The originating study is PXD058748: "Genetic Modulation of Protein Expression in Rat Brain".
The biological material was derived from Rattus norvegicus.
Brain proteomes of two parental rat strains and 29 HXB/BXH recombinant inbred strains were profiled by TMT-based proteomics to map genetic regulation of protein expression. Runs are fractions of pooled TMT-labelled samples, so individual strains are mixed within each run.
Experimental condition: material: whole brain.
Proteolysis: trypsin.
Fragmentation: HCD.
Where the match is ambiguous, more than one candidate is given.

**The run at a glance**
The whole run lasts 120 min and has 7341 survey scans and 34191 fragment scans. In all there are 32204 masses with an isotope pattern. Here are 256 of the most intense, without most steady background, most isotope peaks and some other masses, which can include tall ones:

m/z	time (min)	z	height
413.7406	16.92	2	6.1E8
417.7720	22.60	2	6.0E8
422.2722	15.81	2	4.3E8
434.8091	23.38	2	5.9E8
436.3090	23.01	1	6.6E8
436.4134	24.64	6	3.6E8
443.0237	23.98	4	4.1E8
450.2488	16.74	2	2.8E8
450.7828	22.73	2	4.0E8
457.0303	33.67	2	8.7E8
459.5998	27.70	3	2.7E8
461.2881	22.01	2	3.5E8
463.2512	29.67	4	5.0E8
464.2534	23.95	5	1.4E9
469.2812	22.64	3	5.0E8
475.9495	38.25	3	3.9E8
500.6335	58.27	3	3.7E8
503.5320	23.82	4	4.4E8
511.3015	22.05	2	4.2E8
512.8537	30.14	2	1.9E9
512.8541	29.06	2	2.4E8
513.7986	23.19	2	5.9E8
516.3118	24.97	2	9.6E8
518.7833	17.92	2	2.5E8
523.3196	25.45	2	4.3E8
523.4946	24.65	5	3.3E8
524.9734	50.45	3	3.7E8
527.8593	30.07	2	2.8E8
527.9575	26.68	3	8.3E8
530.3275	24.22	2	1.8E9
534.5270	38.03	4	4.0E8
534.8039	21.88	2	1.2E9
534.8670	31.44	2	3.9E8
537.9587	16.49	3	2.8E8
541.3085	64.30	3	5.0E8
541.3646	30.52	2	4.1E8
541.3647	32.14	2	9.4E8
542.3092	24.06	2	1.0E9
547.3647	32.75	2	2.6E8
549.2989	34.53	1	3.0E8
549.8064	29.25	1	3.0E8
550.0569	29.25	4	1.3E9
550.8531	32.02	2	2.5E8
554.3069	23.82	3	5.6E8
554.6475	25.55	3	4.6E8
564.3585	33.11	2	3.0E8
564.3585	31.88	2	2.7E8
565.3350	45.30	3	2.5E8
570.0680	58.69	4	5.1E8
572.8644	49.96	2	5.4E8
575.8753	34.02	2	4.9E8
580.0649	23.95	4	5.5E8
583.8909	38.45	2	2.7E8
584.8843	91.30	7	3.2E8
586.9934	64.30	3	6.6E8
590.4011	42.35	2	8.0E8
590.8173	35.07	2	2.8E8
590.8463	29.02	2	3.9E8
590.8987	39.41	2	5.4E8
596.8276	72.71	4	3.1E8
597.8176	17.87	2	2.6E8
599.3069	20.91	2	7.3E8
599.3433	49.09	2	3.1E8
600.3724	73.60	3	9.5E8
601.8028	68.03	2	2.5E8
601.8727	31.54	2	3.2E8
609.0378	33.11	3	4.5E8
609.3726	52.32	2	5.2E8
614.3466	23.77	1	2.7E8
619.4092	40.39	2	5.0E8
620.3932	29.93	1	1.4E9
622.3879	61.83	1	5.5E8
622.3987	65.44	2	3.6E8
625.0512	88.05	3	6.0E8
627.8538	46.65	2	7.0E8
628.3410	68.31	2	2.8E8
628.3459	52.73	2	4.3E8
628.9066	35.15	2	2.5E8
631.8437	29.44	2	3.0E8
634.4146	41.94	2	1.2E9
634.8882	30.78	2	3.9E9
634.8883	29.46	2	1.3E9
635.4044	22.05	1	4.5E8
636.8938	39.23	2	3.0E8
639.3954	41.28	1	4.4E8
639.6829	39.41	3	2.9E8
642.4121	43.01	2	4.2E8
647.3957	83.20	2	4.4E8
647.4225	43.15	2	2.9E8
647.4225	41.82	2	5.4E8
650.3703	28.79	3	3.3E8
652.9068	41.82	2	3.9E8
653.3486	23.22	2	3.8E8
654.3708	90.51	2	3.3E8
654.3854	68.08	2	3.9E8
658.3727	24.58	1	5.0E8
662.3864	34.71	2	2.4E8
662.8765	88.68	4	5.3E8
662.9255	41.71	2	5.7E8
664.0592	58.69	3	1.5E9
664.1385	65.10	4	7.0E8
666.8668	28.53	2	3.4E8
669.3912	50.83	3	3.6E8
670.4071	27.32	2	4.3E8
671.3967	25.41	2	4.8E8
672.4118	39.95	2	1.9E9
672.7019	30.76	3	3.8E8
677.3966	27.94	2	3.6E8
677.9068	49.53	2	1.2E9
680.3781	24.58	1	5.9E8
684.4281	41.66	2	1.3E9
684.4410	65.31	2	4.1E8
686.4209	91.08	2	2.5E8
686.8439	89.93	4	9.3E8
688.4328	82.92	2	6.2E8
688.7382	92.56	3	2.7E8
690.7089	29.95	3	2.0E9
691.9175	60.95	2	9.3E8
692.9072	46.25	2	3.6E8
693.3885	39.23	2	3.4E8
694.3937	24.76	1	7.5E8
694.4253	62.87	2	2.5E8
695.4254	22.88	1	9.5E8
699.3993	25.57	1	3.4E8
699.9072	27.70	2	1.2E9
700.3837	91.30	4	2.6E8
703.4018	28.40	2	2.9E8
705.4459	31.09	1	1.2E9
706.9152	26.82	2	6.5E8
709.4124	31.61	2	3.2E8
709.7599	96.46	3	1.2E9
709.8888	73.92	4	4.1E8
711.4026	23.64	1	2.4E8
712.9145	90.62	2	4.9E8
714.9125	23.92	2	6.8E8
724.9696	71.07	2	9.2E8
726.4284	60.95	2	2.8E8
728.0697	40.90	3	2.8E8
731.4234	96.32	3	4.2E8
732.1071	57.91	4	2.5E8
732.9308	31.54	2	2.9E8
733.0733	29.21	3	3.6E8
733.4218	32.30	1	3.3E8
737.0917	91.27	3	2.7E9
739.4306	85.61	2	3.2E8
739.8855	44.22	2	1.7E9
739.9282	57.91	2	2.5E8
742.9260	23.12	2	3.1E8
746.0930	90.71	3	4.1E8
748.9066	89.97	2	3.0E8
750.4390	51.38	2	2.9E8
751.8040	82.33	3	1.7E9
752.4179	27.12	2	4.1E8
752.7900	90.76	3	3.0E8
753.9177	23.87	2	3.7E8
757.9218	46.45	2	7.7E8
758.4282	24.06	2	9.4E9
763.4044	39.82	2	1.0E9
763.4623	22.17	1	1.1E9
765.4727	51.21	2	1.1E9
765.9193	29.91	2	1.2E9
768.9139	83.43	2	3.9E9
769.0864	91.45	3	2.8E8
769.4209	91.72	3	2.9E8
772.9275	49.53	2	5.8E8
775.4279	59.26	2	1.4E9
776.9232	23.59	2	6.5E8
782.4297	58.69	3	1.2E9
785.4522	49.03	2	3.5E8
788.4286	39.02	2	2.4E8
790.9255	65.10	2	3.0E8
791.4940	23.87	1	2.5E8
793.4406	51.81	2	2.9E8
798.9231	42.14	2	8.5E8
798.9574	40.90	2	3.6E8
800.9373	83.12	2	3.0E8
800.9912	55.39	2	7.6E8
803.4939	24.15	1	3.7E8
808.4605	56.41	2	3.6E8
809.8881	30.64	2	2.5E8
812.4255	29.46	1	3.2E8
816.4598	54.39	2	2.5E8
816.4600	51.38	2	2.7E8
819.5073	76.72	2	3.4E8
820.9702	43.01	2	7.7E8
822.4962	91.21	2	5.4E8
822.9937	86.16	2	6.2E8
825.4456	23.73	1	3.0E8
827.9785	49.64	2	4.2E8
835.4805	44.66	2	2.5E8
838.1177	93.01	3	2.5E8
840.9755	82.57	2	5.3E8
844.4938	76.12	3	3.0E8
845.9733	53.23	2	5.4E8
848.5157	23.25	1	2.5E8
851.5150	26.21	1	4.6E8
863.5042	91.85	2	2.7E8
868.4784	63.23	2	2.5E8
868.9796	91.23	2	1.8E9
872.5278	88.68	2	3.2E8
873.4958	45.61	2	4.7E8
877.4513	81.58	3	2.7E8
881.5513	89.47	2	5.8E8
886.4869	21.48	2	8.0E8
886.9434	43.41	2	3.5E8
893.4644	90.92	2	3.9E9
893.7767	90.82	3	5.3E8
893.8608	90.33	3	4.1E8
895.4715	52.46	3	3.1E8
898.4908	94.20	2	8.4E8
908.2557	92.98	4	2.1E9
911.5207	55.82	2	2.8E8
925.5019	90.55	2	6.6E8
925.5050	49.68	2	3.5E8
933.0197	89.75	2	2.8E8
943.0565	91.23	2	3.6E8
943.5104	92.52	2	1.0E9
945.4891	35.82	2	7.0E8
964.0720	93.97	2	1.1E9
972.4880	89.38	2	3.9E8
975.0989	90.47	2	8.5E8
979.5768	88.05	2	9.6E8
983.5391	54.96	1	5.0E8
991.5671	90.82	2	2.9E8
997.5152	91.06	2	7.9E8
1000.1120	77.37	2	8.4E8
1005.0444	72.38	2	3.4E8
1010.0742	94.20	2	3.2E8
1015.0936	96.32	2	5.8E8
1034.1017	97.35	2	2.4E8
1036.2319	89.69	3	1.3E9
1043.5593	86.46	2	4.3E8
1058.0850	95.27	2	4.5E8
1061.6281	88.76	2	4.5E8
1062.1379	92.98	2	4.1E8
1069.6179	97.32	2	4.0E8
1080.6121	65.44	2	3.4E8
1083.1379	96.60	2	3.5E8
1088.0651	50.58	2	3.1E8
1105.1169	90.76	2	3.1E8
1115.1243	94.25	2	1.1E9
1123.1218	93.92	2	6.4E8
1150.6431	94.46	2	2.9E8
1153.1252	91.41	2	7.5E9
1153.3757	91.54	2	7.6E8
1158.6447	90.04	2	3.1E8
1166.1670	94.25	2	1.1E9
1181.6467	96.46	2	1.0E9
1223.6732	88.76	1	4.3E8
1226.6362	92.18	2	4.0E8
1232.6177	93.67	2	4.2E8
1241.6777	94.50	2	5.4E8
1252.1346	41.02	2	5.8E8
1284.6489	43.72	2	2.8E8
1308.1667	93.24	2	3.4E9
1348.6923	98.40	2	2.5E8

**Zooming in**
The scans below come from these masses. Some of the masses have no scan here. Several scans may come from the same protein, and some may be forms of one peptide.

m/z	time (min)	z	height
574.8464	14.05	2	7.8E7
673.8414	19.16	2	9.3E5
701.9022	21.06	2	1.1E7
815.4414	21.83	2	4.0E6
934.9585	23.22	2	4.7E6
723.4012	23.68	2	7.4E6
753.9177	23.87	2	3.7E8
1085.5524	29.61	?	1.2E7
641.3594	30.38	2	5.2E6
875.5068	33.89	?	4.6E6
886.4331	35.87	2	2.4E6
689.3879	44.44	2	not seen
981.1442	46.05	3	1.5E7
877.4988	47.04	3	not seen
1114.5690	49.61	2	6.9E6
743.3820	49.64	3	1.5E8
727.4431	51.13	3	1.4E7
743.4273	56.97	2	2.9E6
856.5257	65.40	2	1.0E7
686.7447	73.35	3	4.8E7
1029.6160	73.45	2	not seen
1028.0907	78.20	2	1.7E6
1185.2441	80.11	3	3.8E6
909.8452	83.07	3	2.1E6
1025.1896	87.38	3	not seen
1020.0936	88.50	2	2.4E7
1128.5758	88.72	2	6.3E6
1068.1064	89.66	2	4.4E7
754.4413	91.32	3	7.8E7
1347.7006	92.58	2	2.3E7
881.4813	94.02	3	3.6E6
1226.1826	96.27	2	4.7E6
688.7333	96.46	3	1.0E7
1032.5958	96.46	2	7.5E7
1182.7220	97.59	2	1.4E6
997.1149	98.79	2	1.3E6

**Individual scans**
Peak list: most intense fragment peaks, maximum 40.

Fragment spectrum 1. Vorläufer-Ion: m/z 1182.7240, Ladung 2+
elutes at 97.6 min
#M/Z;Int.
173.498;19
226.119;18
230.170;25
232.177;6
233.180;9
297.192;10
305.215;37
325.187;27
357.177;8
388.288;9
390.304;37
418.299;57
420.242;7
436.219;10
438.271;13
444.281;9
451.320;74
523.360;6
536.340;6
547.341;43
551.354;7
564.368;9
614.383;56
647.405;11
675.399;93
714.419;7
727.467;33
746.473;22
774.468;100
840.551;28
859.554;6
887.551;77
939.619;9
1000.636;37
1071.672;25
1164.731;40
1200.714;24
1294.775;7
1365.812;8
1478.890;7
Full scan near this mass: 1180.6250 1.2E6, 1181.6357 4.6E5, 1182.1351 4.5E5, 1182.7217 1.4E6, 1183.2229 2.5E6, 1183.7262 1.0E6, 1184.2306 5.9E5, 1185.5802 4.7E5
Peaks accounted for:
* 451.32 = y1
* 614.38 = y2
* 727.47 = y3
* 840.55 = y4
* 939.62 = y5
* 1164.73 = y8
* 418.30 = b1
* 547.34 = b2
* 675.40 = b3
* 774.47 = b4
* 887.55 = b5
* 1000.64 = b6
* 1071.67 = b7
* 1200.71 = b8
* 390.30 = a1
* 647.41 = a3
* 746.47 = a4
* 859.55 = a5
* 226.12 = PGA internal
* 325.19 = PGAV internal
* 357.18 = EQV internal
* 438.27 = PGAVL internal
* 551.35 = PGAVLL internal
* 305.22 = cleaved tag
Hits: {"(+304.21)-IEQVILAEPGAVLLYK(+304.21)": 0.99}

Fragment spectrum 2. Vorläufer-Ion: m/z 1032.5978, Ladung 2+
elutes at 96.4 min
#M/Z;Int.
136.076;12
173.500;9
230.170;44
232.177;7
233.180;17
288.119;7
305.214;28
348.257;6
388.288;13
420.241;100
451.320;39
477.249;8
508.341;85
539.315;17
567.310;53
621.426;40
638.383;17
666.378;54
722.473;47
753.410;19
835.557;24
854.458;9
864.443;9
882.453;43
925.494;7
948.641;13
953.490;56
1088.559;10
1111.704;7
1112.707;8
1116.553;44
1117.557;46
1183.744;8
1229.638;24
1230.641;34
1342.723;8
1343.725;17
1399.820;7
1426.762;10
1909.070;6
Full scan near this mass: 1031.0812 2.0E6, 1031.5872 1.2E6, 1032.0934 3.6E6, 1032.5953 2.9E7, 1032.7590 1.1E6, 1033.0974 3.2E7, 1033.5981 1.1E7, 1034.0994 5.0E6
Peaks accounted for:
* 451.32 = y1
* 508.34 = y2
* 621.43 = y3
* 722.47 = y4
* 835.56 = y5
* 948.64 = y6
* 1111.70 = y7
* 420.24 = b1
* 567.31 = b2
* 666.38 = b3
* 753.41 = b4
* 882.45 = b5
* 953.49 = b6
* 1116.55 = b7
* 1229.64 = b8
* 1342.72 = b9
* 864.44 = b5-H2O
* 539.32 = a2
* 638.38 = a3
* 854.46 = a5
* 925.49 = a6
* 1088.56 = a7
* 288.12 = SEA internal
* 136.08 = immonium Y
* 305.21 = cleaved tag
* 1112.71 = y7 13C
* 1117.56 = b7 13C
* 1230.64 = b8 13C
Hits: {"(+304.21)-DFVSEAYLLTLGK(+304.21)": 0.50, "(+304.21)-DFVSEAYLITLGK(+304.21)": 0.50}
I/L variants: identical fragment masses.

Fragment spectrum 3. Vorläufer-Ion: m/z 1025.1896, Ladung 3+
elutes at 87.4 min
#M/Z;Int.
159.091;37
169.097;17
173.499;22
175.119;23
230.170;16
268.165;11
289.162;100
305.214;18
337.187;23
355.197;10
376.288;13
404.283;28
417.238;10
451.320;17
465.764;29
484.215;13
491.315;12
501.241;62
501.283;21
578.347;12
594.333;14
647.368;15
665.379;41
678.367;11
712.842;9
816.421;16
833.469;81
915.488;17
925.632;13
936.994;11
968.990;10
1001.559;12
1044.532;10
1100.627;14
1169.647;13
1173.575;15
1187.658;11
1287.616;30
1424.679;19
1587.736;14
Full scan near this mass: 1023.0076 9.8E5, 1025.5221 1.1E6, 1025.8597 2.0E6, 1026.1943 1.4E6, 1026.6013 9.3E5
Peaks accounted for:
* 175.12 = y1
* 289.16 = y2
* 501.24 = y4
* 816.42 = y7
* 915.49 = y8
* 1044.53 = y9
* 1173.58 = y10
* 1287.62 = y11
* 1424.68 = y12
* 712.84 = y12²⁺
* 1587.74 = y13
* 404.28 = b1
* 491.32 = b2
* 578.35 = b3
* 665.38 = b4
* 833.47 = b6
* 1001.56 = b8
* 1100.63 = b9
* 1187.66 = b10
* 484.22 = y4-NH3
* 647.37 = b4-H2O
* 1169.65 = b10-H2O
* 376.29 = a1
* 169.10 = PA internal
* 268.17 = PAV internal
* 337.19 = PAPA internal
* 355.20 = PAVS internal
* 159.09 = immonium W
* 305.21 = cleaved tag
Hits: {"(+304.21)-VSSSPAPAVSWLYHNEEVTTIPDNR": 0.99}

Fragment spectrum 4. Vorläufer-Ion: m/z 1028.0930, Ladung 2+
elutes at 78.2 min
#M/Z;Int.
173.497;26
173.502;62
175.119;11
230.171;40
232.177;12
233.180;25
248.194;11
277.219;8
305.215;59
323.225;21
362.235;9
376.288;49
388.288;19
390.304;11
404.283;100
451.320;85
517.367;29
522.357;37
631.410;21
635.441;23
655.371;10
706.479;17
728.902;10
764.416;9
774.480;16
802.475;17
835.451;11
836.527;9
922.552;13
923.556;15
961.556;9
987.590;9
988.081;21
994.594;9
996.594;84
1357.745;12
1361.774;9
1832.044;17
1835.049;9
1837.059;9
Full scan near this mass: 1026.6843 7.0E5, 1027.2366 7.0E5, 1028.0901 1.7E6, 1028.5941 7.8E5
Peaks accounted for:
* 451.32 = y1
* 522.36 = y2
* 635.44 = y3
* 706.48 = y4
* 922.55 = y6
* 404.28 = b1
* 517.37 = b2
* 631.41 = b3
* 802.48 = b5
* 376.29 = a1
* 774.48 = a5
* 305.22 = cleaved tag
* 923.56 = y6 13C
Hits: {"(+304.21)-VLNGNM(+15.99)LASEALAK(+304.21)": 0.99}

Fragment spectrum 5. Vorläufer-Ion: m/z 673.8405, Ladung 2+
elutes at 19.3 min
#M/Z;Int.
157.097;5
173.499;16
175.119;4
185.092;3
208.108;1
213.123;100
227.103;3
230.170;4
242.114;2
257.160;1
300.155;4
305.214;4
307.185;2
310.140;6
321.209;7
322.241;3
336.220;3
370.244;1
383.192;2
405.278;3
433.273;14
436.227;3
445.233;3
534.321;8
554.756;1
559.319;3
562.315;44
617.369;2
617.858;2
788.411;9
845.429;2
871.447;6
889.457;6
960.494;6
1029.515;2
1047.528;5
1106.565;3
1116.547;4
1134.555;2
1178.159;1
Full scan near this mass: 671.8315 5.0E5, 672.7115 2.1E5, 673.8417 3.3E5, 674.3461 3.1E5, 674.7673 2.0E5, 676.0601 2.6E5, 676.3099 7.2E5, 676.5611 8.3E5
Peaks accounted for:
* 213.12 = y2
* 300.16 = y3
* 433.27 = b1
* 562.32 = b2
* 788.41 = b4
* 889.46 = b5
* 960.49 = b6
* 1047.53 = b7
* 1134.56 = b8
* 871.45 = b5-H2O
* 1029.52 = b7-H2O
* 1116.55 = b8-H2O
* 405.28 = a1
* 534.32 = a2
* 1106.57 = a8
* 157.10 = SP-CO internal
* 185.09 = SP internal
* 227.10 = EP internal
* 305.21 = cleaved tag
Hits: {"(+304.21)-QEPETASSPP": 0.99}

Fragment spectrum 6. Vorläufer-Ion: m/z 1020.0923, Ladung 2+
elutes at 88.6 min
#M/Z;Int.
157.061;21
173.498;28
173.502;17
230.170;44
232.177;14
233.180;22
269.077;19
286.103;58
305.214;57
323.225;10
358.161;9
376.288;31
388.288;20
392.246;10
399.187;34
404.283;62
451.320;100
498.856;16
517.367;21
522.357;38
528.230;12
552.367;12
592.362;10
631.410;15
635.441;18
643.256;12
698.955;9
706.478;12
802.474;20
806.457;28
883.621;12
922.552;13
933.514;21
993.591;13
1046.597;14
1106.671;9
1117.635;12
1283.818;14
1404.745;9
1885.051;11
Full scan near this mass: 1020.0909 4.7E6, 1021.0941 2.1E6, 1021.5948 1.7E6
Relative to scan 4, the neutral mass is about 16.00 Da lighter. Shared peaks include scan 4's b2, b3, b5, y1, y2, y3, y4 and y6.
Peaks accounted for:
* 451.32 = y1
* 522.36 = y2
* 635.44 = y3
* 706.48 = y4
* 922.55 = y6
* 993.59 = y7
* 1106.67 = y8
* 404.28 = b1
* 517.37 = b2
* 631.41 = b3
* 802.47 = b5
* 933.51 = b6
* 1046.60 = b7
* 1117.64 = b8
* 1404.75 = b11
* 376.29 = a1
* 305.21 = cleaved tag
Hits: {"(+304.21)-VLNGNMLASEALAK(+304.21)": 0.99}

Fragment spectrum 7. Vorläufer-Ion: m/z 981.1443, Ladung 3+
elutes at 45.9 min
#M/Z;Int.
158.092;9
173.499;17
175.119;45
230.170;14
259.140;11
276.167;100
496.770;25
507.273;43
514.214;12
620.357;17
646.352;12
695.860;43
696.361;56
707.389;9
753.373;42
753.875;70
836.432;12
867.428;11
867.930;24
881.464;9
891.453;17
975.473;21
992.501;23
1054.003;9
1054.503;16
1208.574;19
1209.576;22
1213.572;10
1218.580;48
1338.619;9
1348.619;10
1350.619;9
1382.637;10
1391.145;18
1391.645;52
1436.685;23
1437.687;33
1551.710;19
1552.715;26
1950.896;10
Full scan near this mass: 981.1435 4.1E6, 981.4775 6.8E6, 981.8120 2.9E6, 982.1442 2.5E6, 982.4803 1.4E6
Peaks accounted for:
* 175.12 = y1
* 276.17 = y2
* 646.35 = y6
* 891.45 = y9
* 992.50 = y10
* 1208.57 = y12
* 1436.69 = y14
* 1551.71 = y15
* 507.27 = b2
* 620.36 = b3
* 707.39 = b4
* 836.43 = b5
* 496.77 = b6²⁺
* 695.86 = b10²⁺
* 753.37 = b11²⁺
* 867.43 = b13²⁺
* 975.47 = b15²⁺
* 1054.50 = b17²⁺
* 158.09 = y1-NH3
* 259.14 = y2-NH3
* 1209.58 = y23-NH3²⁺
* 514.21 = PSVDD internal
* 696.36 = b10²⁺ 13C
* 753.88 = b11²⁺ 13C
* 1437.69 = y14 13C
* 1552.72 = y15 13C
Hits: {"(+304.21)-SDISERPSVDDVESETGSTGALETR": 0.99}

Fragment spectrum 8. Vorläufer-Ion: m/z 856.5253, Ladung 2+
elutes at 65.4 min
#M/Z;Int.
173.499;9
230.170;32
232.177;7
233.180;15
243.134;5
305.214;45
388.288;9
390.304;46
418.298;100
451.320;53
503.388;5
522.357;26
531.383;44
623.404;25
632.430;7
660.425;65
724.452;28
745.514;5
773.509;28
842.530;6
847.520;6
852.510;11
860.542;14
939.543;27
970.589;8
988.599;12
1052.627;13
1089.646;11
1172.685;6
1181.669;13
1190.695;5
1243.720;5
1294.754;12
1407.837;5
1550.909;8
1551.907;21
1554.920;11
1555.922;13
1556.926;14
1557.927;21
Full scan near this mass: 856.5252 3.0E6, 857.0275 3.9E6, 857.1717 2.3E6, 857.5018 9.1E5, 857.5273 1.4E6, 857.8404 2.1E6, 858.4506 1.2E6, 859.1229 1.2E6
Peaks accounted for:
* 451.32 = y1
* 522.36 = y2
* 623.40 = y3
* 724.45 = y4
* 852.51 = y5
* 939.54 = y6
* 1052.63 = y7
* 1181.67 = y8
* 1294.75 = y9
* 418.30 = b1
* 531.38 = b2
* 660.43 = b3
* 773.51 = b4
* 860.54 = b5
* 988.60 = b6
* 1089.65 = b7
* 1190.70 = b8
* 842.53 = b5-H2O
* 970.59 = b6-H2O
* 1172.69 = b8-H2O
* 1243.72 = b9-H2O
* 390.30 = a1
* 503.39 = a2
* 632.43 = a3
* 745.51 = a4
* 847.52 = precursor-H2O²⁺
* 243.13 = IE internal
* 305.21 = cleaved tag
Hits: {"(+304.21)-IIELSQTTAK(+304.21)": 0.99}

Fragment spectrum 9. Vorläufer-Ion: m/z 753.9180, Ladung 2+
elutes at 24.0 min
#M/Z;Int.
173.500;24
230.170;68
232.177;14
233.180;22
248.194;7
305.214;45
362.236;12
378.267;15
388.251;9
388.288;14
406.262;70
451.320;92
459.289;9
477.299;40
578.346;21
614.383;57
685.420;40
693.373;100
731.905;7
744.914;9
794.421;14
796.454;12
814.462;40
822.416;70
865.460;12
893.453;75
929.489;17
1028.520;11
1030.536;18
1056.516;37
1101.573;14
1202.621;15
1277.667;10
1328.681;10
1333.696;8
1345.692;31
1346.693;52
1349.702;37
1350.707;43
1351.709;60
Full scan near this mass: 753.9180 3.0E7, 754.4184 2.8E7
Peaks accounted for:
* 451.32 = y1
* 614.38 = y2
* 685.42 = y3
* 814.46 = y4
* 929.49 = y5
* 1030.54 = y6
* 1101.57 = y7
* 406.26 = b1
* 477.30 = b2
* 578.35 = b3
* 693.37 = b4
* 822.42 = b5
* 893.45 = b6
* 1056.52 = b7
* 796.45 = y4-H2O
* 459.29 = b2-H2O
* 378.27 = a1
* 794.42 = a5
* 865.46 = a6
* 1028.52 = a7
* 744.91 = precursor-H2O²⁺
* 305.21 = cleaved tag
Hits: {"(+304.21)-TATDEAYK(+304.21)": 0.99}

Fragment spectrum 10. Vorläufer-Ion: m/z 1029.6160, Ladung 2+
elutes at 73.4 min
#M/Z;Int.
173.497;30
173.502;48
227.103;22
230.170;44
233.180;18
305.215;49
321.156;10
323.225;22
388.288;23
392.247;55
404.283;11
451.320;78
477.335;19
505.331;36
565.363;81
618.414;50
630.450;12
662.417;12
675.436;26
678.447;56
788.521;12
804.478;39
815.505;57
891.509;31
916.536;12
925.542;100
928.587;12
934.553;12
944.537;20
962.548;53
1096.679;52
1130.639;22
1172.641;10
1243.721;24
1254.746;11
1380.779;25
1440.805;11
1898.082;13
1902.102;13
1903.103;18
Peaks accounted for:
* 451.32 = y1
* 565.36 = y2
* 678.45 = y3
* 815.51 = y4
* 928.59 = y5
* 1096.68 = y7
* 1254.75 = y9
* 1440.81 = y11
* 392.25 = b1
* 505.33 = b2
* 618.41 = b3
* 675.44 = b4
* 804.48 = b5
* 891.51 = b6
* 962.55 = b7
* 1130.64 = b9
* 1243.72 = b10
* 1380.78 = b11
* 944.54 = b7-H2O
* 477.34 = a2
* 934.55 = a7
* 305.22 = cleaved tag
Hits: {"(+304.21)-SLLGESAPALHLNK(+304.21)": 0.99}

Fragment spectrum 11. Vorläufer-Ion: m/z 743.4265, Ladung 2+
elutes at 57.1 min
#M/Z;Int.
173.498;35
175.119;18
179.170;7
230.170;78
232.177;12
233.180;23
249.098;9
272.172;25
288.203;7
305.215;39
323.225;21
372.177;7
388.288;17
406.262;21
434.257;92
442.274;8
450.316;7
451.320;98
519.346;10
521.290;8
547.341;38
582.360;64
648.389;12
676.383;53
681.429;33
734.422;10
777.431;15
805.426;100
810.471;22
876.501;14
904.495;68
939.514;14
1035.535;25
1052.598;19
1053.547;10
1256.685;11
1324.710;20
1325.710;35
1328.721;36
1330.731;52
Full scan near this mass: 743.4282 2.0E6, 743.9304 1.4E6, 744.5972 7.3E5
Peaks accounted for:
* 451.32 = y1
* 582.36 = y2
* 681.43 = y3
* 810.47 = y4
* 939.51 = y5
* 1052.60 = y6
* 434.26 = b1
* 547.34 = b2
* 676.38 = b3
* 805.43 = b4
* 904.50 = b5
* 1035.54 = b6
* 406.26 = a1
* 519.35 = a2
* 648.39 = a3
* 777.43 = a4
* 876.50 = a5
* 734.42 = precursor-H2O²⁺
* 372.18 = LEE internal
* 305.22 = cleaved tag
Hits: {"(+304.21)-ELEEVMK(+304.21)": 0.99}

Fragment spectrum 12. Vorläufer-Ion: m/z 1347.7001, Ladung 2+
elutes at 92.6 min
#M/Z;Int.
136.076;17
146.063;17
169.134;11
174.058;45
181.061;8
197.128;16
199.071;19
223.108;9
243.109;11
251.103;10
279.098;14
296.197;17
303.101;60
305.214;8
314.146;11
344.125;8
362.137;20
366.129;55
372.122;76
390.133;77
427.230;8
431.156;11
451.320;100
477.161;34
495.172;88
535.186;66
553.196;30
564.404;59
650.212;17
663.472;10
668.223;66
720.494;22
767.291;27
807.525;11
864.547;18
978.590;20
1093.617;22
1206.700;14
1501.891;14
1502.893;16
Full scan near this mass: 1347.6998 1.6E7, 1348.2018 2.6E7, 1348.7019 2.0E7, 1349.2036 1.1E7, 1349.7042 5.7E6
Peaks accounted for:
* 451.32 = y1
* 564.40 = y2
* 663.47 = y3
* 720.49 = y4
* 807.53 = y5
* 864.55 = y6
* 978.59 = y7
* 1093.62 = y8
* 1206.70 = y9
* 1501.89 = y12
* 174.06 = b1
* 303.10 = b2
* 390.13 = b3
* 553.20 = b4
* 668.22 = b5
* 767.29 = b6
* 372.12 = b3-H2O
* 535.19 = b4-H2O
* 650.21 = b5-H2O
* 146.06 = a1
* 362.14 = a3
* 169.13 = PV-CO internal
* 197.13 = PV internal
* 223.11 = SY-CO internal
* 243.11 = NQ internal
* 251.10 = SY internal
* 279.10 = YD internal
* 296.20 = PVV internal
* 314.15 = ANQ internal
* 366.13 = SYD internal
* 427.23 = IANQ internal
* 495.17 = ESYD internal
* 136.08 = immonium Y
* 305.21 = cleaved tag
* 1502.89 = y12 13C
Hits: {"(+42.01)-MESYDVIANQPVVIDNGSGVIK(+304.21)": 0.99}

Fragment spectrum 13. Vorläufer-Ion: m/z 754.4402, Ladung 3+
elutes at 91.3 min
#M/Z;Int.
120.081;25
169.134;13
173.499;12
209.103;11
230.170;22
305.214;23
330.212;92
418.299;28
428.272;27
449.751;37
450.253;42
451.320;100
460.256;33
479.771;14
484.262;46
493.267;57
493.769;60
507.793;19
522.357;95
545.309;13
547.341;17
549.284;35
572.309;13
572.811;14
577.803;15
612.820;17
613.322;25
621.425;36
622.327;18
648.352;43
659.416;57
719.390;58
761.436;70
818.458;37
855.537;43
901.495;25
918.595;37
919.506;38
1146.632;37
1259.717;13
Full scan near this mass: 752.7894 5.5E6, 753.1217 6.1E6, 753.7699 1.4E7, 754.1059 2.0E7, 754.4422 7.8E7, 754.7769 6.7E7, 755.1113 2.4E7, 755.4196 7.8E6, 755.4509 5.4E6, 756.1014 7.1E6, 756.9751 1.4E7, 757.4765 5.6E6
Peaks accounted for:
* 451.32 = y1
* 522.36 = y2
* 659.42 = y3
* 330.21 = y3²⁺
* 855.54 = y5
* 428.27 = y5²⁺
* 418.30 = b1
* 547.34 = b2
* 719.39 = b4
* 818.46 = b5
* 919.51 = b6
* 1146.63 = b9
* 1259.72 = b10
* 901.50 = b6-H2O
* 209.10 = HA internal
* 120.08 = immonium F
* 305.21 = cleaved tag
Hits: {"(+304.21)-IEGDVTLGGLFPVHAK(+304.21)": 0.99}

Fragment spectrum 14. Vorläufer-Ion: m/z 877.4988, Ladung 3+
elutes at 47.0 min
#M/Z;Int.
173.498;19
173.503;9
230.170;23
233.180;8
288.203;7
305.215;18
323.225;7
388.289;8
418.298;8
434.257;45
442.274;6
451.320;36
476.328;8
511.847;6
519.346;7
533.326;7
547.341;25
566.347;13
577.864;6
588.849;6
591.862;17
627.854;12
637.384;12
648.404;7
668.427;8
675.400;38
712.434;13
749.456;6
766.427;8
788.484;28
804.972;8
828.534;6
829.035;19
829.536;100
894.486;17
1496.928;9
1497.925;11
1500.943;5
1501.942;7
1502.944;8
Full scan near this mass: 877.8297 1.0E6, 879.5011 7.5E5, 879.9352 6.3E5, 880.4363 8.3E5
Peaks accounted for:
* 451.32 = y1
* 566.35 = y2
* 637.38 = y3
* 766.43 = y4
* 894.49 = y6
* 476.33 = b3²⁺
* 511.85 = b4²⁺
* 591.86 = b5²⁺
* 648.40 = b6²⁺
* 712.43 = b7²⁺
* 804.97 = b9²⁺
* 305.22 = cleaved tag
Hits: {"(+304.21)-K(+304.21)LTAC(+57.02)LQGQQGAEADK(+304.21)": 0.99}

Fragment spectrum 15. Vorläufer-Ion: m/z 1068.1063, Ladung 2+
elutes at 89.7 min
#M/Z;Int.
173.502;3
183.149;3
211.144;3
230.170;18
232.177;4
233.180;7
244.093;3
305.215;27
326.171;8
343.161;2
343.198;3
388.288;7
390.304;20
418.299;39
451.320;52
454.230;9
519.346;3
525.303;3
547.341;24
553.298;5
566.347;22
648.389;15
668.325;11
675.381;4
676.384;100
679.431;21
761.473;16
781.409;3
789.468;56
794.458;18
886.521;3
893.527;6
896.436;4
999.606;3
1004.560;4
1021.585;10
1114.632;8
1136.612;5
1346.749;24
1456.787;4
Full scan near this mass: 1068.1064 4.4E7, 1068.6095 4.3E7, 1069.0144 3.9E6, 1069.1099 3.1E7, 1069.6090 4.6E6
Peaks accounted for:
* 451.32 = y1
* 566.35 = y2
* 679.43 = y3
* 794.46 = y4
* 893.53 = y5
* 1021.59 = y6
* 1136.61 = y7
* 1346.75 = y9
* 418.30 = b1
* 547.34 = b2
* 676.38 = b3
* 789.47 = b4
* 886.52 = b5
* 999.61 = b6
* 1114.63 = b7
* 1456.79 = b10
* 1004.56 = y6-NH3
* 390.30 = a1
* 519.35 = a2
* 648.39 = a3
* 761.47 = a4
* 183.15 = IP-CO internal
* 211.14 = IP internal
* 244.09 = DQ internal
* 326.17 = PLD internal
* 343.16 = DQV internal
* 454.23 = PLDQ internal
* 553.30 = PLDQV internal
* 668.33 = PLDQVD internal
* 305.22 = cleaved tag
Hits: {"(+304.21)-IEEIPLDQVDIDK(+304.21)": 0.99}

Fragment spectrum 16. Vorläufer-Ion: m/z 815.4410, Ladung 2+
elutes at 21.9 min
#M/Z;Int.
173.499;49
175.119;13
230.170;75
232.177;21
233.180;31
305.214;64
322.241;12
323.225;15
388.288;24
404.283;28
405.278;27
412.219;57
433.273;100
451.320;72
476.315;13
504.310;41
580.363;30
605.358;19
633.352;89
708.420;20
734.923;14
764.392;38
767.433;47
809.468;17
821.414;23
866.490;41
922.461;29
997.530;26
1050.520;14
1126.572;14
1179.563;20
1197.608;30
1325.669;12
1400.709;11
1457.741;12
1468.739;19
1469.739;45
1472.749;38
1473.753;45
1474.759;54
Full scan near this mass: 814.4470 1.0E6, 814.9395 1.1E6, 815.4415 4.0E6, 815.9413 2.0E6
Peaks accounted for:
* 451.32 = y1
* 580.36 = y2
* 708.42 = y3
* 809.47 = y4
* 866.49 = y5
* 997.53 = y6
* 1126.57 = y7
* 1197.61 = y8
* 433.27 = b1
* 504.31 = b2
* 633.35 = b3
* 764.39 = b4
* 821.41 = b5
* 922.46 = b6
* 1050.52 = b7
* 1179.56 = b8
* 405.28 = a1
* 476.32 = a2
* 605.36 = a3
* 305.21 = cleaved tag
Hits: {"(+304.21)-QAEMGTQEK(+304.21)": 0.99}

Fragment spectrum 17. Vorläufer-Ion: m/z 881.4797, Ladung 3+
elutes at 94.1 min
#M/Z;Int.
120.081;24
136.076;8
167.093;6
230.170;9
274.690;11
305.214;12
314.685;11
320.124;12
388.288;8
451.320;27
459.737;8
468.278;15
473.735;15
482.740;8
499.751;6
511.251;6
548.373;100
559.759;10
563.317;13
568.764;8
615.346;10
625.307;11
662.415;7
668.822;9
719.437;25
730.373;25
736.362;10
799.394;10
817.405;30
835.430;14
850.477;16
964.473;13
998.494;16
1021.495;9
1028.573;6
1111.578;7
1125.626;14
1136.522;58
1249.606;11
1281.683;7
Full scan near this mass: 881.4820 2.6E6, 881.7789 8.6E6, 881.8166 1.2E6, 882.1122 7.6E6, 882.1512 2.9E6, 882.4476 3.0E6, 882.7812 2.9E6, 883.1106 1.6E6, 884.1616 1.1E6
Peaks accounted for:
* 451.32 = y1
* 1028.57 = y6
* 1125.63 = y7
* 563.32 = y7²⁺
* 736.36 = b4
* 835.43 = b5
* 998.49 = b6
* 1111.58 = b7
* 1281.68 = b9
* 120.08 = immonium F
* 136.08 = immonium Y
* 305.21 = cleaved tag
Hits: {"(+304.21)-NGEMVYIIGHVPPGFFEK(+304.21)": 0.90}

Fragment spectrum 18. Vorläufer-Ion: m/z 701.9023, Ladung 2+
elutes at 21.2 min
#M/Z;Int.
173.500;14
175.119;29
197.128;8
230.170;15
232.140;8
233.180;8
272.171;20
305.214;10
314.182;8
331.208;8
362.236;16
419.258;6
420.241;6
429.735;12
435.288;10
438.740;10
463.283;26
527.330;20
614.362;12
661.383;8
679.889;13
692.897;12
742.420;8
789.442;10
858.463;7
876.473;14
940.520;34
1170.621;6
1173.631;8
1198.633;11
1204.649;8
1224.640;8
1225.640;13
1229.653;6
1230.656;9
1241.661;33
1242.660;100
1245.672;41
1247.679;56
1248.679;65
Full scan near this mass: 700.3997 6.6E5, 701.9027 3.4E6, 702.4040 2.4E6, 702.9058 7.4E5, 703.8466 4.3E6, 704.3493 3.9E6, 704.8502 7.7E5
Peaks accounted for:
* 175.12 = y1
* 232.14 = y2
* 331.21 = y3
* 527.33 = y5
* 614.36 = y6
* 742.42 = y7
* 940.52 = y9
* 362.24 = b1
* 463.28 = b2
* 661.38 = b4
* 789.44 = b5
* 876.47 = b6
* 314.18 = y3-NH3
* 858.46 = b6-H2O
* 435.29 = a2
* 692.90 = precursor-H2O²⁺
* 305.21 = cleaved tag
Hits: {"(+304.21)-GTPTQSPVVGR": 0.99}

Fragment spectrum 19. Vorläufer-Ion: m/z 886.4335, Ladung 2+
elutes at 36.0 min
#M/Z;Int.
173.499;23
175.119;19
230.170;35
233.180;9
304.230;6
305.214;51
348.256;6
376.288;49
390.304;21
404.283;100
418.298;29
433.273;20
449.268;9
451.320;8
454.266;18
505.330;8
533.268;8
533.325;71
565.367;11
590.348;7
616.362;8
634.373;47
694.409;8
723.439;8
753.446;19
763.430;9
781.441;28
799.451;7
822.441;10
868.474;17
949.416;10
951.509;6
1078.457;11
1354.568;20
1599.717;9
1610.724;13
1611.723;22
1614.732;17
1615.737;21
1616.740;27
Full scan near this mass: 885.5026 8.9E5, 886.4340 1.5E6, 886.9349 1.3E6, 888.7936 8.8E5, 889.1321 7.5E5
Peaks accounted for:
* 175.12 = y1
* 533.27 = y4
* 949.42 = y7
* 1078.46 = y8
* 1354.57 = y10
* 418.30 = b1
* 565.37 = b2
* 694.41 = b3
* 951.51 = b5
* 390.30 = a1
* 305.21 = cleaved tag
Hits: {"(+304.21)-IFEEQC(+57.02)QTQER": 0.99}

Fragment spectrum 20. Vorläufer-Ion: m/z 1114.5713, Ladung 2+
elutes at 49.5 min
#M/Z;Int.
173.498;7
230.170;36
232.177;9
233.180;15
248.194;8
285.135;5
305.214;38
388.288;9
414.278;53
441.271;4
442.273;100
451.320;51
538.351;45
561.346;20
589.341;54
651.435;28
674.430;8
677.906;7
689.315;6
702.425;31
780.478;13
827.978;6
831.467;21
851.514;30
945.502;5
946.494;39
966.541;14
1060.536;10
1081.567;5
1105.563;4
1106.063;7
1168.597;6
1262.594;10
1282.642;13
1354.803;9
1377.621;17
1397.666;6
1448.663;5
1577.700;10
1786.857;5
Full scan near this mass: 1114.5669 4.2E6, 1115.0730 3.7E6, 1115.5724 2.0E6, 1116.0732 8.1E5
Peaks accounted for:
* 451.32 = y1
* 538.35 = y2
* 651.44 = y3
* 780.48 = y4
* 851.51 = y5
* 966.54 = y6
* 1081.57 = y7
* 1168.60 = y8
* 1282.64 = y9
* 1397.67 = y10
* 1786.86 = y13
* 442.27 = b1
* 589.34 = b2
* 702.43 = b3
* 831.47 = b4
* 946.49 = b5
* 1060.54 = b6
* 1262.59 = b8
* 1377.62 = b9
* 689.32 = b9²⁺
* 1448.66 = b10
* 1577.70 = b11
* 414.28 = a1
* 561.35 = a2
* 674.43 = a3
* 1105.56 = precursor-H2O²⁺
* 1106.06 = precursor-NH3²⁺
* 305.21 = cleaved tag
Hits: {"(+304.21)-HFLEDNSDDAELSK(+304.21)": 0.99}

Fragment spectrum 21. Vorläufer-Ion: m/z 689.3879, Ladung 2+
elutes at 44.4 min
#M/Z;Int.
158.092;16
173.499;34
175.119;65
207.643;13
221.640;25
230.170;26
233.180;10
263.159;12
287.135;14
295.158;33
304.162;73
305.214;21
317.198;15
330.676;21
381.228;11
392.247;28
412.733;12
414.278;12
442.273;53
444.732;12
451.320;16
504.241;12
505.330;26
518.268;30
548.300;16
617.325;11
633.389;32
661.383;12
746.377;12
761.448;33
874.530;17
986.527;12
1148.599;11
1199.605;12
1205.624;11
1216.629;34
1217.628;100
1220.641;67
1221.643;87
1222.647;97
Peaks accounted for:
* 175.12 = y1
* 304.16 = y2
* 504.24 = y4
* 617.33 = y5
* 986.53 = y8
* 392.25 = b1
* 505.33 = b2
* 633.39 = b3
* 761.45 = b4
* 874.53 = b5
* 158.09 = y1-NH3
* 287.14 = y2-NH3
* 305.21 = cleaved tag
Hits: {"(+304.21)-SLQQLAEER": 0.99}

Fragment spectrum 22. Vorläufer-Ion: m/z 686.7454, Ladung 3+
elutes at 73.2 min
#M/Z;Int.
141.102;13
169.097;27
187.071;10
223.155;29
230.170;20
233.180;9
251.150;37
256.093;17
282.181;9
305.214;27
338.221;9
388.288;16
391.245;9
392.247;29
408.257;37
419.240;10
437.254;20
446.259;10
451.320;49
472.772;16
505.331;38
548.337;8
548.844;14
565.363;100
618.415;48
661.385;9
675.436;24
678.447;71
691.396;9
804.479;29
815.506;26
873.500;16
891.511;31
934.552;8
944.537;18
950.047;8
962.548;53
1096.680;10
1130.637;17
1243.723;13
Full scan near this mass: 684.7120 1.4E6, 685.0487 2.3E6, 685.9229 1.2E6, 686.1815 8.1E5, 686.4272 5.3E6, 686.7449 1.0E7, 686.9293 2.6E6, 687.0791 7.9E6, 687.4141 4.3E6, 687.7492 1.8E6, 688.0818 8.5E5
The same neutral mass as scan 10, at another charge and at about the same time. Recurring here: scan 10's b7, b9, b10, y1, y2, y3, y4 and y7.
Peaks accounted for:
* 451.32 = y1
* 565.36 = y2
* 678.45 = y3
* 815.51 = y4
* 408.26 = y4²⁺
* 1096.68 = y7
* 548.84 = y7²⁺
* 392.25 = b1
* 505.33 = b2
* 618.42 = b3
* 675.44 = b4
* 804.48 = b5
* 891.51 = b6
* 962.55 = b7
* 1130.64 = b9
* 1243.72 = b10
* 548.34 = y2-NH3
* 873.50 = b6-H2O
* 944.54 = b7-H2O
* 934.55 = a7
* 141.10 = AP-CO internal
* 169.10 = AP internal
* 187.07 = GE internal
* 223.16 = LH-CO internal
* 251.15 = LH internal
* 282.18 = PAL internal
* 419.24 = PALH internal
* 305.21 = cleaved tag
Hits: {"(+304.21)-SLLGESAPALHLNK(+304.21)": 0.99}

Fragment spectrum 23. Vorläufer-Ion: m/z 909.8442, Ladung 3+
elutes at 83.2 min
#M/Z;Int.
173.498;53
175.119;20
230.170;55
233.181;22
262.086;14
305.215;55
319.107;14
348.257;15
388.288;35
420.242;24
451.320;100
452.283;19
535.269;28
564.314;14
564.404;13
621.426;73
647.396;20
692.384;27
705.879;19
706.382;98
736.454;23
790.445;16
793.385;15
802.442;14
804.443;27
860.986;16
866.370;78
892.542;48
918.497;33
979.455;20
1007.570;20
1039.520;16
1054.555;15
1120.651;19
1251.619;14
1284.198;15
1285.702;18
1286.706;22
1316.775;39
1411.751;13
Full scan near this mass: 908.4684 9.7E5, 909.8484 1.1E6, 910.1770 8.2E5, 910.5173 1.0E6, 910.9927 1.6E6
Peaks accounted for:
* 451.32 = y1
* 564.40 = y2
* 621.43 = y3
* 736.45 = y4
* 892.54 = y6
* 1007.57 = y7
* 1120.65 = y8
* 1316.78 = y10
* 420.24 = b1
* 535.27 = b2
* 866.37 = b5
* 979.46 = b6
* 1411.75 = b7
* 706.38 = b7²⁺
* 804.44 = b9²⁺
* 860.99 = b10²⁺
* 918.50 = b11²⁺
* 305.22 = cleaved tag
Hits: {"(+304.21)-DDSEDLK(+304.21)PVIDGVDGIK(+304.21)": 0.99}

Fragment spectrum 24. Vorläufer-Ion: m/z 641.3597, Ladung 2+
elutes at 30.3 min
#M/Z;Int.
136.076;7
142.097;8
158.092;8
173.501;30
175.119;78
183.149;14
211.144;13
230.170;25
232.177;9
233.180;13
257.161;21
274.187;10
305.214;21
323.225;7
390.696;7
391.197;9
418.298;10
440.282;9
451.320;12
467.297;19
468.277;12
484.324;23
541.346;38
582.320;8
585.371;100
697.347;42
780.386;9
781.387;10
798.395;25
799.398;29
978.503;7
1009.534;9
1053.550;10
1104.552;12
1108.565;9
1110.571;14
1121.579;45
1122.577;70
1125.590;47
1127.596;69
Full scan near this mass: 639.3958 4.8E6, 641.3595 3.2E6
Peaks accounted for:
* 175.12 = y1
* 274.19 = y2
* 484.32 = y4
* 585.37 = y5
* 468.28 = b1
* 582.32 = b2
* 697.35 = b3
* 798.40 = b4
* 158.09 = y1-NH3
* 257.16 = y2-NH3
* 467.30 = y4-NH3
* 780.39 = b4-H2O
* 440.28 = a1
* 183.15 = PI-CO internal
* 211.14 = PI internal
* 136.08 = immonium Y
* 305.21 = cleaved tag
Hits: {"(+304.21)-YNDTPIVR": 0.99}

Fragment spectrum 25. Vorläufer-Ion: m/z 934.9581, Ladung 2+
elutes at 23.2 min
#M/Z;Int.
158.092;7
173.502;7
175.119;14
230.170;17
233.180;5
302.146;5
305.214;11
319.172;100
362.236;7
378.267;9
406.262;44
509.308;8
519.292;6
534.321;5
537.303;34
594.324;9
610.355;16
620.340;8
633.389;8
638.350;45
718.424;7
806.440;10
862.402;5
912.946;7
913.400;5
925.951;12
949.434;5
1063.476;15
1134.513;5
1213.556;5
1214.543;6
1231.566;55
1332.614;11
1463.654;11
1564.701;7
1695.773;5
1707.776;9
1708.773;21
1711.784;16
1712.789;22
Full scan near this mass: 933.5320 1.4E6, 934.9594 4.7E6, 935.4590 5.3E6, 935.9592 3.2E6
Peaks accounted for:
* 175.12 = y1
* 319.17 = y3
* 862.40 = y10
* 949.43 = y11
* 1063.48 = y13
* 1134.51 = y14
* 1231.57 = y15
* 1332.61 = y16
* 1463.65 = y17
* 406.26 = b1
* 537.30 = b2
* 638.35 = b3
* 806.44 = b5
* 158.09 = y1-NH3
* 302.15 = y3-NH3
* 1213.56 = y15-H2O
* 1214.54 = y15-NH3
* 519.29 = b2-H2O
* 620.34 = b3-H2O
* 378.27 = a1
* 509.31 = a2
* 610.36 = a3
* 925.95 = precursor-H2O²⁺
* 305.21 = cleaved tag
Hits: {"(+304.21)-TMTPAGGSGGGGLSDSGR": 0.99}

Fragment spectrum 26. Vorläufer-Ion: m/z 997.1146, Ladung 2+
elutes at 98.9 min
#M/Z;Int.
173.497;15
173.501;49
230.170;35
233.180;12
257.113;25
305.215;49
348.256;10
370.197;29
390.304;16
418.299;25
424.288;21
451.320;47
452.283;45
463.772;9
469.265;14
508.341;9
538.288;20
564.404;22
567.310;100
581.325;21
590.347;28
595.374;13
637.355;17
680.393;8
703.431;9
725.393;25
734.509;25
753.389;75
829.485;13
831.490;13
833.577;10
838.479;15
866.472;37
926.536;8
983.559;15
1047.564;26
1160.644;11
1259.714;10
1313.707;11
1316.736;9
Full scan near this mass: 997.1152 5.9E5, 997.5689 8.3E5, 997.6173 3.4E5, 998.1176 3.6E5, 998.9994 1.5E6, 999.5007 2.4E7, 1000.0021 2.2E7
Peaks accounted for:
* 451.32 = y1
* 564.40 = y2
* 734.51 = y4
* 833.58 = y5
* 418.30 = b1
* 590.35 = b3
* 703.43 = b4
* 831.49 = b5
* 1047.56 = b7
* 1160.64 = b8
* 1259.71 = b9
* 1316.74 = b10
* 390.30 = a1
* 305.22 = cleaved tag
Hits: {"(+304.21)-IGDLQSEIVGLLK(+304.21)": 0.99}

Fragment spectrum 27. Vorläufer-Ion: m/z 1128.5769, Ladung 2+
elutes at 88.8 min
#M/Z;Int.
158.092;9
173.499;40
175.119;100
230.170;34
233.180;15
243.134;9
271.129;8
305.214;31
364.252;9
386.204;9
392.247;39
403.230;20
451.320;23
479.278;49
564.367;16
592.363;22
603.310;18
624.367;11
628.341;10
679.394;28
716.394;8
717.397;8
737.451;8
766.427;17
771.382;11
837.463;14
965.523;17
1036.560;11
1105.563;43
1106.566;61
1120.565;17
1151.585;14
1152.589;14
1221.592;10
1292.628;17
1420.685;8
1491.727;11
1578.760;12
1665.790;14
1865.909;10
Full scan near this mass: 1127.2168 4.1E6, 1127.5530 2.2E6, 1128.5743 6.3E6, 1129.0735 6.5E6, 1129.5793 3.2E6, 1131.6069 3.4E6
Peaks accounted for:
* 175.12 = y1
* 403.23 = y3
* 603.31 = y5
* 716.39 = y6
* 1105.56 = y9
* 392.25 = b1
* 479.28 = b2
* 592.36 = b3
* 679.39 = b4
* 766.43 = b5
* 837.46 = b6
* 965.52 = b7
* 1036.56 = b8
* 1151.59 = b9
* 158.09 = y1-NH3
* 386.20 = y3-NH3
* 364.25 = a1
* 564.37 = a3
* 243.13 = EL internal
* 305.21 = cleaved tag
* 1152.59 = b9 13C
Hits: {"(+304.21)-SSLSSAQADFNQLAELDR": 0.99}

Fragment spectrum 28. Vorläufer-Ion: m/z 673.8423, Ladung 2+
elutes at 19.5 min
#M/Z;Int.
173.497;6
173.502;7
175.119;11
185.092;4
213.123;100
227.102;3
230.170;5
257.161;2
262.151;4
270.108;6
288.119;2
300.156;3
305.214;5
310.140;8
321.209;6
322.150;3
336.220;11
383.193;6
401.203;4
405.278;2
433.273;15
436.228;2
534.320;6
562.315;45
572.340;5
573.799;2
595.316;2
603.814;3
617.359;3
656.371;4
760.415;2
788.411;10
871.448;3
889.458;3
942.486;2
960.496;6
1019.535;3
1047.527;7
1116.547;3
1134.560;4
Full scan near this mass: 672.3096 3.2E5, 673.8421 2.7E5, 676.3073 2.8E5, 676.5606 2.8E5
The same precursor as scan 5 and at about the same time. The peaks in common include that scan's b2, b4, b5, b6, b7, b8, y2 and y3.
Peaks accounted for:
* 213.12 = y2
* 300.16 = y3
* 433.27 = b1
* 562.32 = b2
* 788.41 = b4
* 889.46 = b5
* 960.50 = b6
* 1047.53 = b7
* 1134.56 = b8
* 871.45 = b5-H2O
* 942.49 = b6-H2O
* 1116.55 = b8-H2O
* 405.28 = a1
* 534.32 = a2
* 760.42 = a4
* 1019.54 = a7
* 185.09 = SP internal
* 227.10 = EP internal
* 305.21 = cleaved tag
Hits: {"(+304.21)-QEPETASSPP": 0.99}

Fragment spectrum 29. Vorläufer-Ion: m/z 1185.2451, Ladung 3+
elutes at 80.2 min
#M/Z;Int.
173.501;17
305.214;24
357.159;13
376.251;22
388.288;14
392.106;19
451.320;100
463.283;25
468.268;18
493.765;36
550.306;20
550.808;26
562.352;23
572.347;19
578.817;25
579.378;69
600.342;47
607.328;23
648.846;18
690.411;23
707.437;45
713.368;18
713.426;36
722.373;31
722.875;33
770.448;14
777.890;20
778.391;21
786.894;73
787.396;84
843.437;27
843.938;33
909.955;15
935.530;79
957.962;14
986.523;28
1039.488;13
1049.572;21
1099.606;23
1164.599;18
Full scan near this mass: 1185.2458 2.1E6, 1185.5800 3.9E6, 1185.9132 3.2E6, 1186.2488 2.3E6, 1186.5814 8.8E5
Peaks accounted for:
* 451.32 = y1
* 579.38 = y2
* 707.44 = y3
* 935.53 = y5
* 468.27 = y5²⁺
* 1049.57 = y6
* 1164.60 = y7
* 376.25 = b1
* 463.28 = b2
* 600.34 = b3
* 713.43 = b4
* 770.45 = b5
* 986.52 = b7
* 493.77 = b7²⁺
* 1099.61 = b8
* 550.31 = b8²⁺
* 578.82 = b9²⁺
* 607.33 = b10²⁺
* 722.37 = b12²⁺
* 786.89 = b13²⁺
* 843.44 = b14²⁺
* 562.35 = y2-NH3
* 690.41 = y3-NH3
* 648.85 = b11-H2O²⁺
* 713.37 = b12-H2O²⁺
* 777.89 = b13-H2O²⁺
* 572.35 = a3
* 357.16 = PMQ internal
* 392.11 = C(+57.02)C(+57.02)A internal
* 305.21 = cleaved tag
* 550.81 = b8²⁺ 13C
* 722.88 = b12²⁺ 13C
* 778.39 = b13-H2O²⁺ 13C
* 787.40 = b13²⁺ 13C
* 843.94 = b14²⁺ 13C
Hits: {"(+304.21)-ASHLGSELGGTEELC(+57.02)C(+57.02)AAELDNPMQQK(+304.21)": 0.99}

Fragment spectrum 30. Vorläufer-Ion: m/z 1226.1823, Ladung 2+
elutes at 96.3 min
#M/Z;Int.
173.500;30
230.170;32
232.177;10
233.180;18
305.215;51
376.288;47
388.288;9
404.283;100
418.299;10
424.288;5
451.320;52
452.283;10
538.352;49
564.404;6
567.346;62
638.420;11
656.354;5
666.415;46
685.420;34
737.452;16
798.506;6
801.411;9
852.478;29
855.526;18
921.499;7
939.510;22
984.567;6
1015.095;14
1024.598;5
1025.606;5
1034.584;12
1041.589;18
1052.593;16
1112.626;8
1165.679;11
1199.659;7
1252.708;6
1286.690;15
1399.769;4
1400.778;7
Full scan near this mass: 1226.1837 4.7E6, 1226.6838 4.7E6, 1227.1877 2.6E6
Peaks accounted for:
* 451.32 = y1
* 538.35 = y2
* 685.42 = y3
* 798.51 = y4
* 855.53 = y5
* 984.57 = y6
* 1041.59 = y7
* 1112.63 = y8
* 1199.66 = y9
* 1286.69 = y10
* 1399.77 = y11
* 404.28 = b1
* 567.35 = b2
* 666.42 = b3
* 737.45 = b4
* 852.48 = b5
* 939.51 = b6
* 1052.59 = b7
* 1165.68 = b8
* 1252.71 = b9
* 921.50 = b6-H2O
* 1034.58 = b7-H2O
* 376.29 = a1
* 638.42 = a3
* 1024.60 = a7
* 305.22 = cleaved tag
* 1025.61 = a7 13C
* 1400.78 = y11 13C
Hits: {"(+304.21)-VYVADSLISSAGEGLFSK(+304.21)": 0.99}

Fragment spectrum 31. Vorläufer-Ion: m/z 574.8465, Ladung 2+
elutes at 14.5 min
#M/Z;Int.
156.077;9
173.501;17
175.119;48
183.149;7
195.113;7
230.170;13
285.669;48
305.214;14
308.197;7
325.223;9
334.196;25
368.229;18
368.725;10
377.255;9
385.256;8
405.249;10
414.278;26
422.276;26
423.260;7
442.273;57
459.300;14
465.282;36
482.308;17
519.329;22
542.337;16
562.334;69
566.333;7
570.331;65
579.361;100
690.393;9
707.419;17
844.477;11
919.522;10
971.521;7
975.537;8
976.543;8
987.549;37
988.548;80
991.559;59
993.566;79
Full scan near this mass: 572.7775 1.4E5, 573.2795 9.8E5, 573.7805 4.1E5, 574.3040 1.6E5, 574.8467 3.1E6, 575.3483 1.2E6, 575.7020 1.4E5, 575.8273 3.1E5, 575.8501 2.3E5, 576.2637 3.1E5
Peaks accounted for:
* 175.12 = y1
* 385.26 = y3
* 482.31 = y4
* 579.36 = y5
* 707.42 = y6
* 442.27 = b1
* 570.33 = b2
* 368.23 = y3-NH3
* 465.28 = y4-NH3
* 562.33 = y5-NH3
* 690.39 = y6-NH3
* 414.28 = a1
* 542.34 = a2
* 566.33 = precursor-NH3²⁺
* 195.11 = PP internal
* 308.20 = PPI internal
* 405.25 = PPPI internal
* 305.21 = cleaved tag
Hits: {"(+304.21)-HQPPPIR": 0.99}

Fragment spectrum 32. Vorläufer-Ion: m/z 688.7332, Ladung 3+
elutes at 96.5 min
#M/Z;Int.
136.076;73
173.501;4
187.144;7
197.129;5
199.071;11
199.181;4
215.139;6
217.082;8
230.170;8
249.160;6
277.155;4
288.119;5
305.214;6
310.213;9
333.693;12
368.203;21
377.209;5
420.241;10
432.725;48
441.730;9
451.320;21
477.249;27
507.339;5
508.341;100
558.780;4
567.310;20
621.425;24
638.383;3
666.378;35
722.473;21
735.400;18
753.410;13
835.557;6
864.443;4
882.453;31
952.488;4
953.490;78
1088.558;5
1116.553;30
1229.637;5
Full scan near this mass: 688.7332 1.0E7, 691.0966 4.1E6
Peaks accounted for:
* 451.32 = y1
* 508.34 = y2
* 621.43 = y3
* 722.47 = y4
* 835.56 = y5
* 420.24 = b1
* 567.31 = b2
* 666.38 = b3
* 753.41 = b4
* 882.45 = b5
* 953.49 = b6
* 1116.55 = b7
* 1229.64 = b8
* 735.40 = b4-H2O
* 864.44 = b5-H2O
* 638.38 = a3
* 1088.56 = a7
* 187.14 = LT-CO internal
* 197.13 = LT-H2O internal
* 199.07 = SE-H2O internal
* 215.14 = LT internal
* 217.08 = SE internal
* 249.16 = YL-CO internal
* 277.16 = YL internal
* 288.12 = SEA internal
* 136.08 = immonium Y
* 305.21 = cleaved tag
Hits: {"(+304.21)-DFVSEAYLLTLGK(+304.21)": 0.50, "(+304.21)-DFVSEAYLITLGK(+304.21)": 0.50}
I/L variants: identical fragment masses.

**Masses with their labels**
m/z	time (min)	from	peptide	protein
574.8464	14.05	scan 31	(+304.21)-HQPPPIR	Crmp1
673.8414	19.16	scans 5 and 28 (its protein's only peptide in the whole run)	(+304.21)-QEPETASSPP	Mrps23 (rests on one peptide)
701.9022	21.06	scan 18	(+304.21)-GTPTQSPVVGR	Agfg1
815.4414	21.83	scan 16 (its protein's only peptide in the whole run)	(+304.21)-QAEMGTQEK(+304.21)	Larp6 (rests on one peptide)
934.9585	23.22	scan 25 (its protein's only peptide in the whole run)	(+304.21)-TMTPAGGSGGGGLSDSGR	Lzts3 (rests on one peptide)
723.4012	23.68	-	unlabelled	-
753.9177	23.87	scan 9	(+304.21)-TATDEAYK(+304.21)	Sptan1
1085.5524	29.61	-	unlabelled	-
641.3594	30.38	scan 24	(+304.21)-YNDTPIVR	Grm7 (or a close relative)
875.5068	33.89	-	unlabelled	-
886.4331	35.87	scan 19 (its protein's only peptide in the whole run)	(+304.21)-IFEEQC(+57.02)QTQER	Pik3r1 (rests on one peptide)
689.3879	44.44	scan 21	(+304.21)-SLQQLAEER	Sptan1
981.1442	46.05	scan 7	(+304.21)-SDISERPSVDDVESETGSTGALETR	C2cd2l
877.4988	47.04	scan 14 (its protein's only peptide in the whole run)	(+304.21)-K(+304.21)LTAC(+57.02)LQGQQGAEADK(+304.21)	Arhgap44 (rests on one peptide)
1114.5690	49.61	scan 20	(+304.21)-HFLEDNSDDAELSK(+304.21)	Septin4
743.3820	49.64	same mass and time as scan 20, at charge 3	(+304.21)-HFLEDNSDDAELSK(+304.21)	Septin4
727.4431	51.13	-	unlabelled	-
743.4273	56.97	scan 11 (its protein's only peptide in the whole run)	(+304.21)-ELEEVMK(+304.21)	Srek1 (rests on one peptide)
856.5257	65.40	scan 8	(+304.21)-IIELSQTTAK(+304.21)	Ncam2
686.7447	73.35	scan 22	(+304.21)-SLLGESAPALHLNK(+304.21)	Agfg1
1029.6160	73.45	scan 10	(+304.21)-SLLGESAPALHLNK(+304.21)	Agfg1
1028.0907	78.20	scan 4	(+304.21)-VLNGNM(+15.99)LASEALAK(+304.21)	Inpp1
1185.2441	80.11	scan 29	(+304.21)-ASHLGSELGGTEELC(+57.02)C(+57.02)AAELDNPMQQK(+304.21)	C2cd2l
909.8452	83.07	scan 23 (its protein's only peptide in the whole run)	(+304.21)-DDSEDLK(+304.21)PVIDGVDGIK(+304.21)	Prkcz (rests on one peptide)
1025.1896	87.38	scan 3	(+304.21)-VSSSPAPAVSWLYHNEEVTTIPDNR	Ncam2
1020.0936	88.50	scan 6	(+304.21)-VLNGNMLASEALAK(+304.21)	Inpp1
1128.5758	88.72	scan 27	(+304.21)-SSLSSAQADFNQLAELDR	Sptan1
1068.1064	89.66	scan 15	(+304.21)-IEEIPLDQVDIDK(+304.21)	Usp7
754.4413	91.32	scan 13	(+304.21)-IEGDVTLGGLFPVHAK(+304.21)	Grm7
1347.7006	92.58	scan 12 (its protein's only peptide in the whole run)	(+42.01)-MESYDVIANQPVVIDNGSGVIK(+304.21)	Actr1a (rests on one peptide)
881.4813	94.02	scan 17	(+304.21)-NGEMVYIIGHVPPGFFEK(+304.21)	Smpdl3b
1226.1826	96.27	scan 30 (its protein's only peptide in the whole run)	(+304.21)-VYVADSLISSAGEGLFSK(+304.21)	Setd7 (rests on one peptide)
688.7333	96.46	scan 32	(+304.21)-DFVSEAYLLTLGK(+304.21) (I or L uncertain)	Cyfip2
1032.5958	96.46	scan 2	(+304.21)-DFVSEAYLLTLGK(+304.21) (I or L uncertain)	Cyfip2
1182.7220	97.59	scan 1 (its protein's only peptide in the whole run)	(+304.21)-IEQVILAEPGAVLLYK(+304.21)	Cog6 (rests on one peptide)
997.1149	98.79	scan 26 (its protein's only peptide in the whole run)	(+304.21)-IGDLQSEIVGLLK(+304.21)	Col6a3 (rests on one peptide)

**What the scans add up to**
- Scans 3 and 8: 2 peptides of Neural cell adhesion molecule 2 (Ncam2, Q6RKB3). These scans cover residues 138-162 and 504-513 of its 837 residues.
- Scans 7 and 29: 2 peptides of C2CD2-like (C2cd2l, F7EUW3). These scans cover residues 295-321 and 608-632 of its 708 residues.
- Scans 9, 21 and 27: 3 peptides of Spectrin alpha chain, non-erythrocytic 1 (Sptan1, P16086). These scans cover residues 595-602, 1217-1225 and 2138-2155 of its 2472 residues.
- Scans 10, 18 and 22: 2 peptides of Arf-GAP domain and FG repeat-containing protein 1 (Agfg1, Q4KLH5). These scans cover residues 162-186 of its 561 residues.
- Scans 13 and 24: 2 peptides of Metabotropic glutamate receptor 7 (Grm7, P35400). These scans cover residues 45-60 and 615-622 of its 915 residues. 1 of the peptides could also come from a close relative.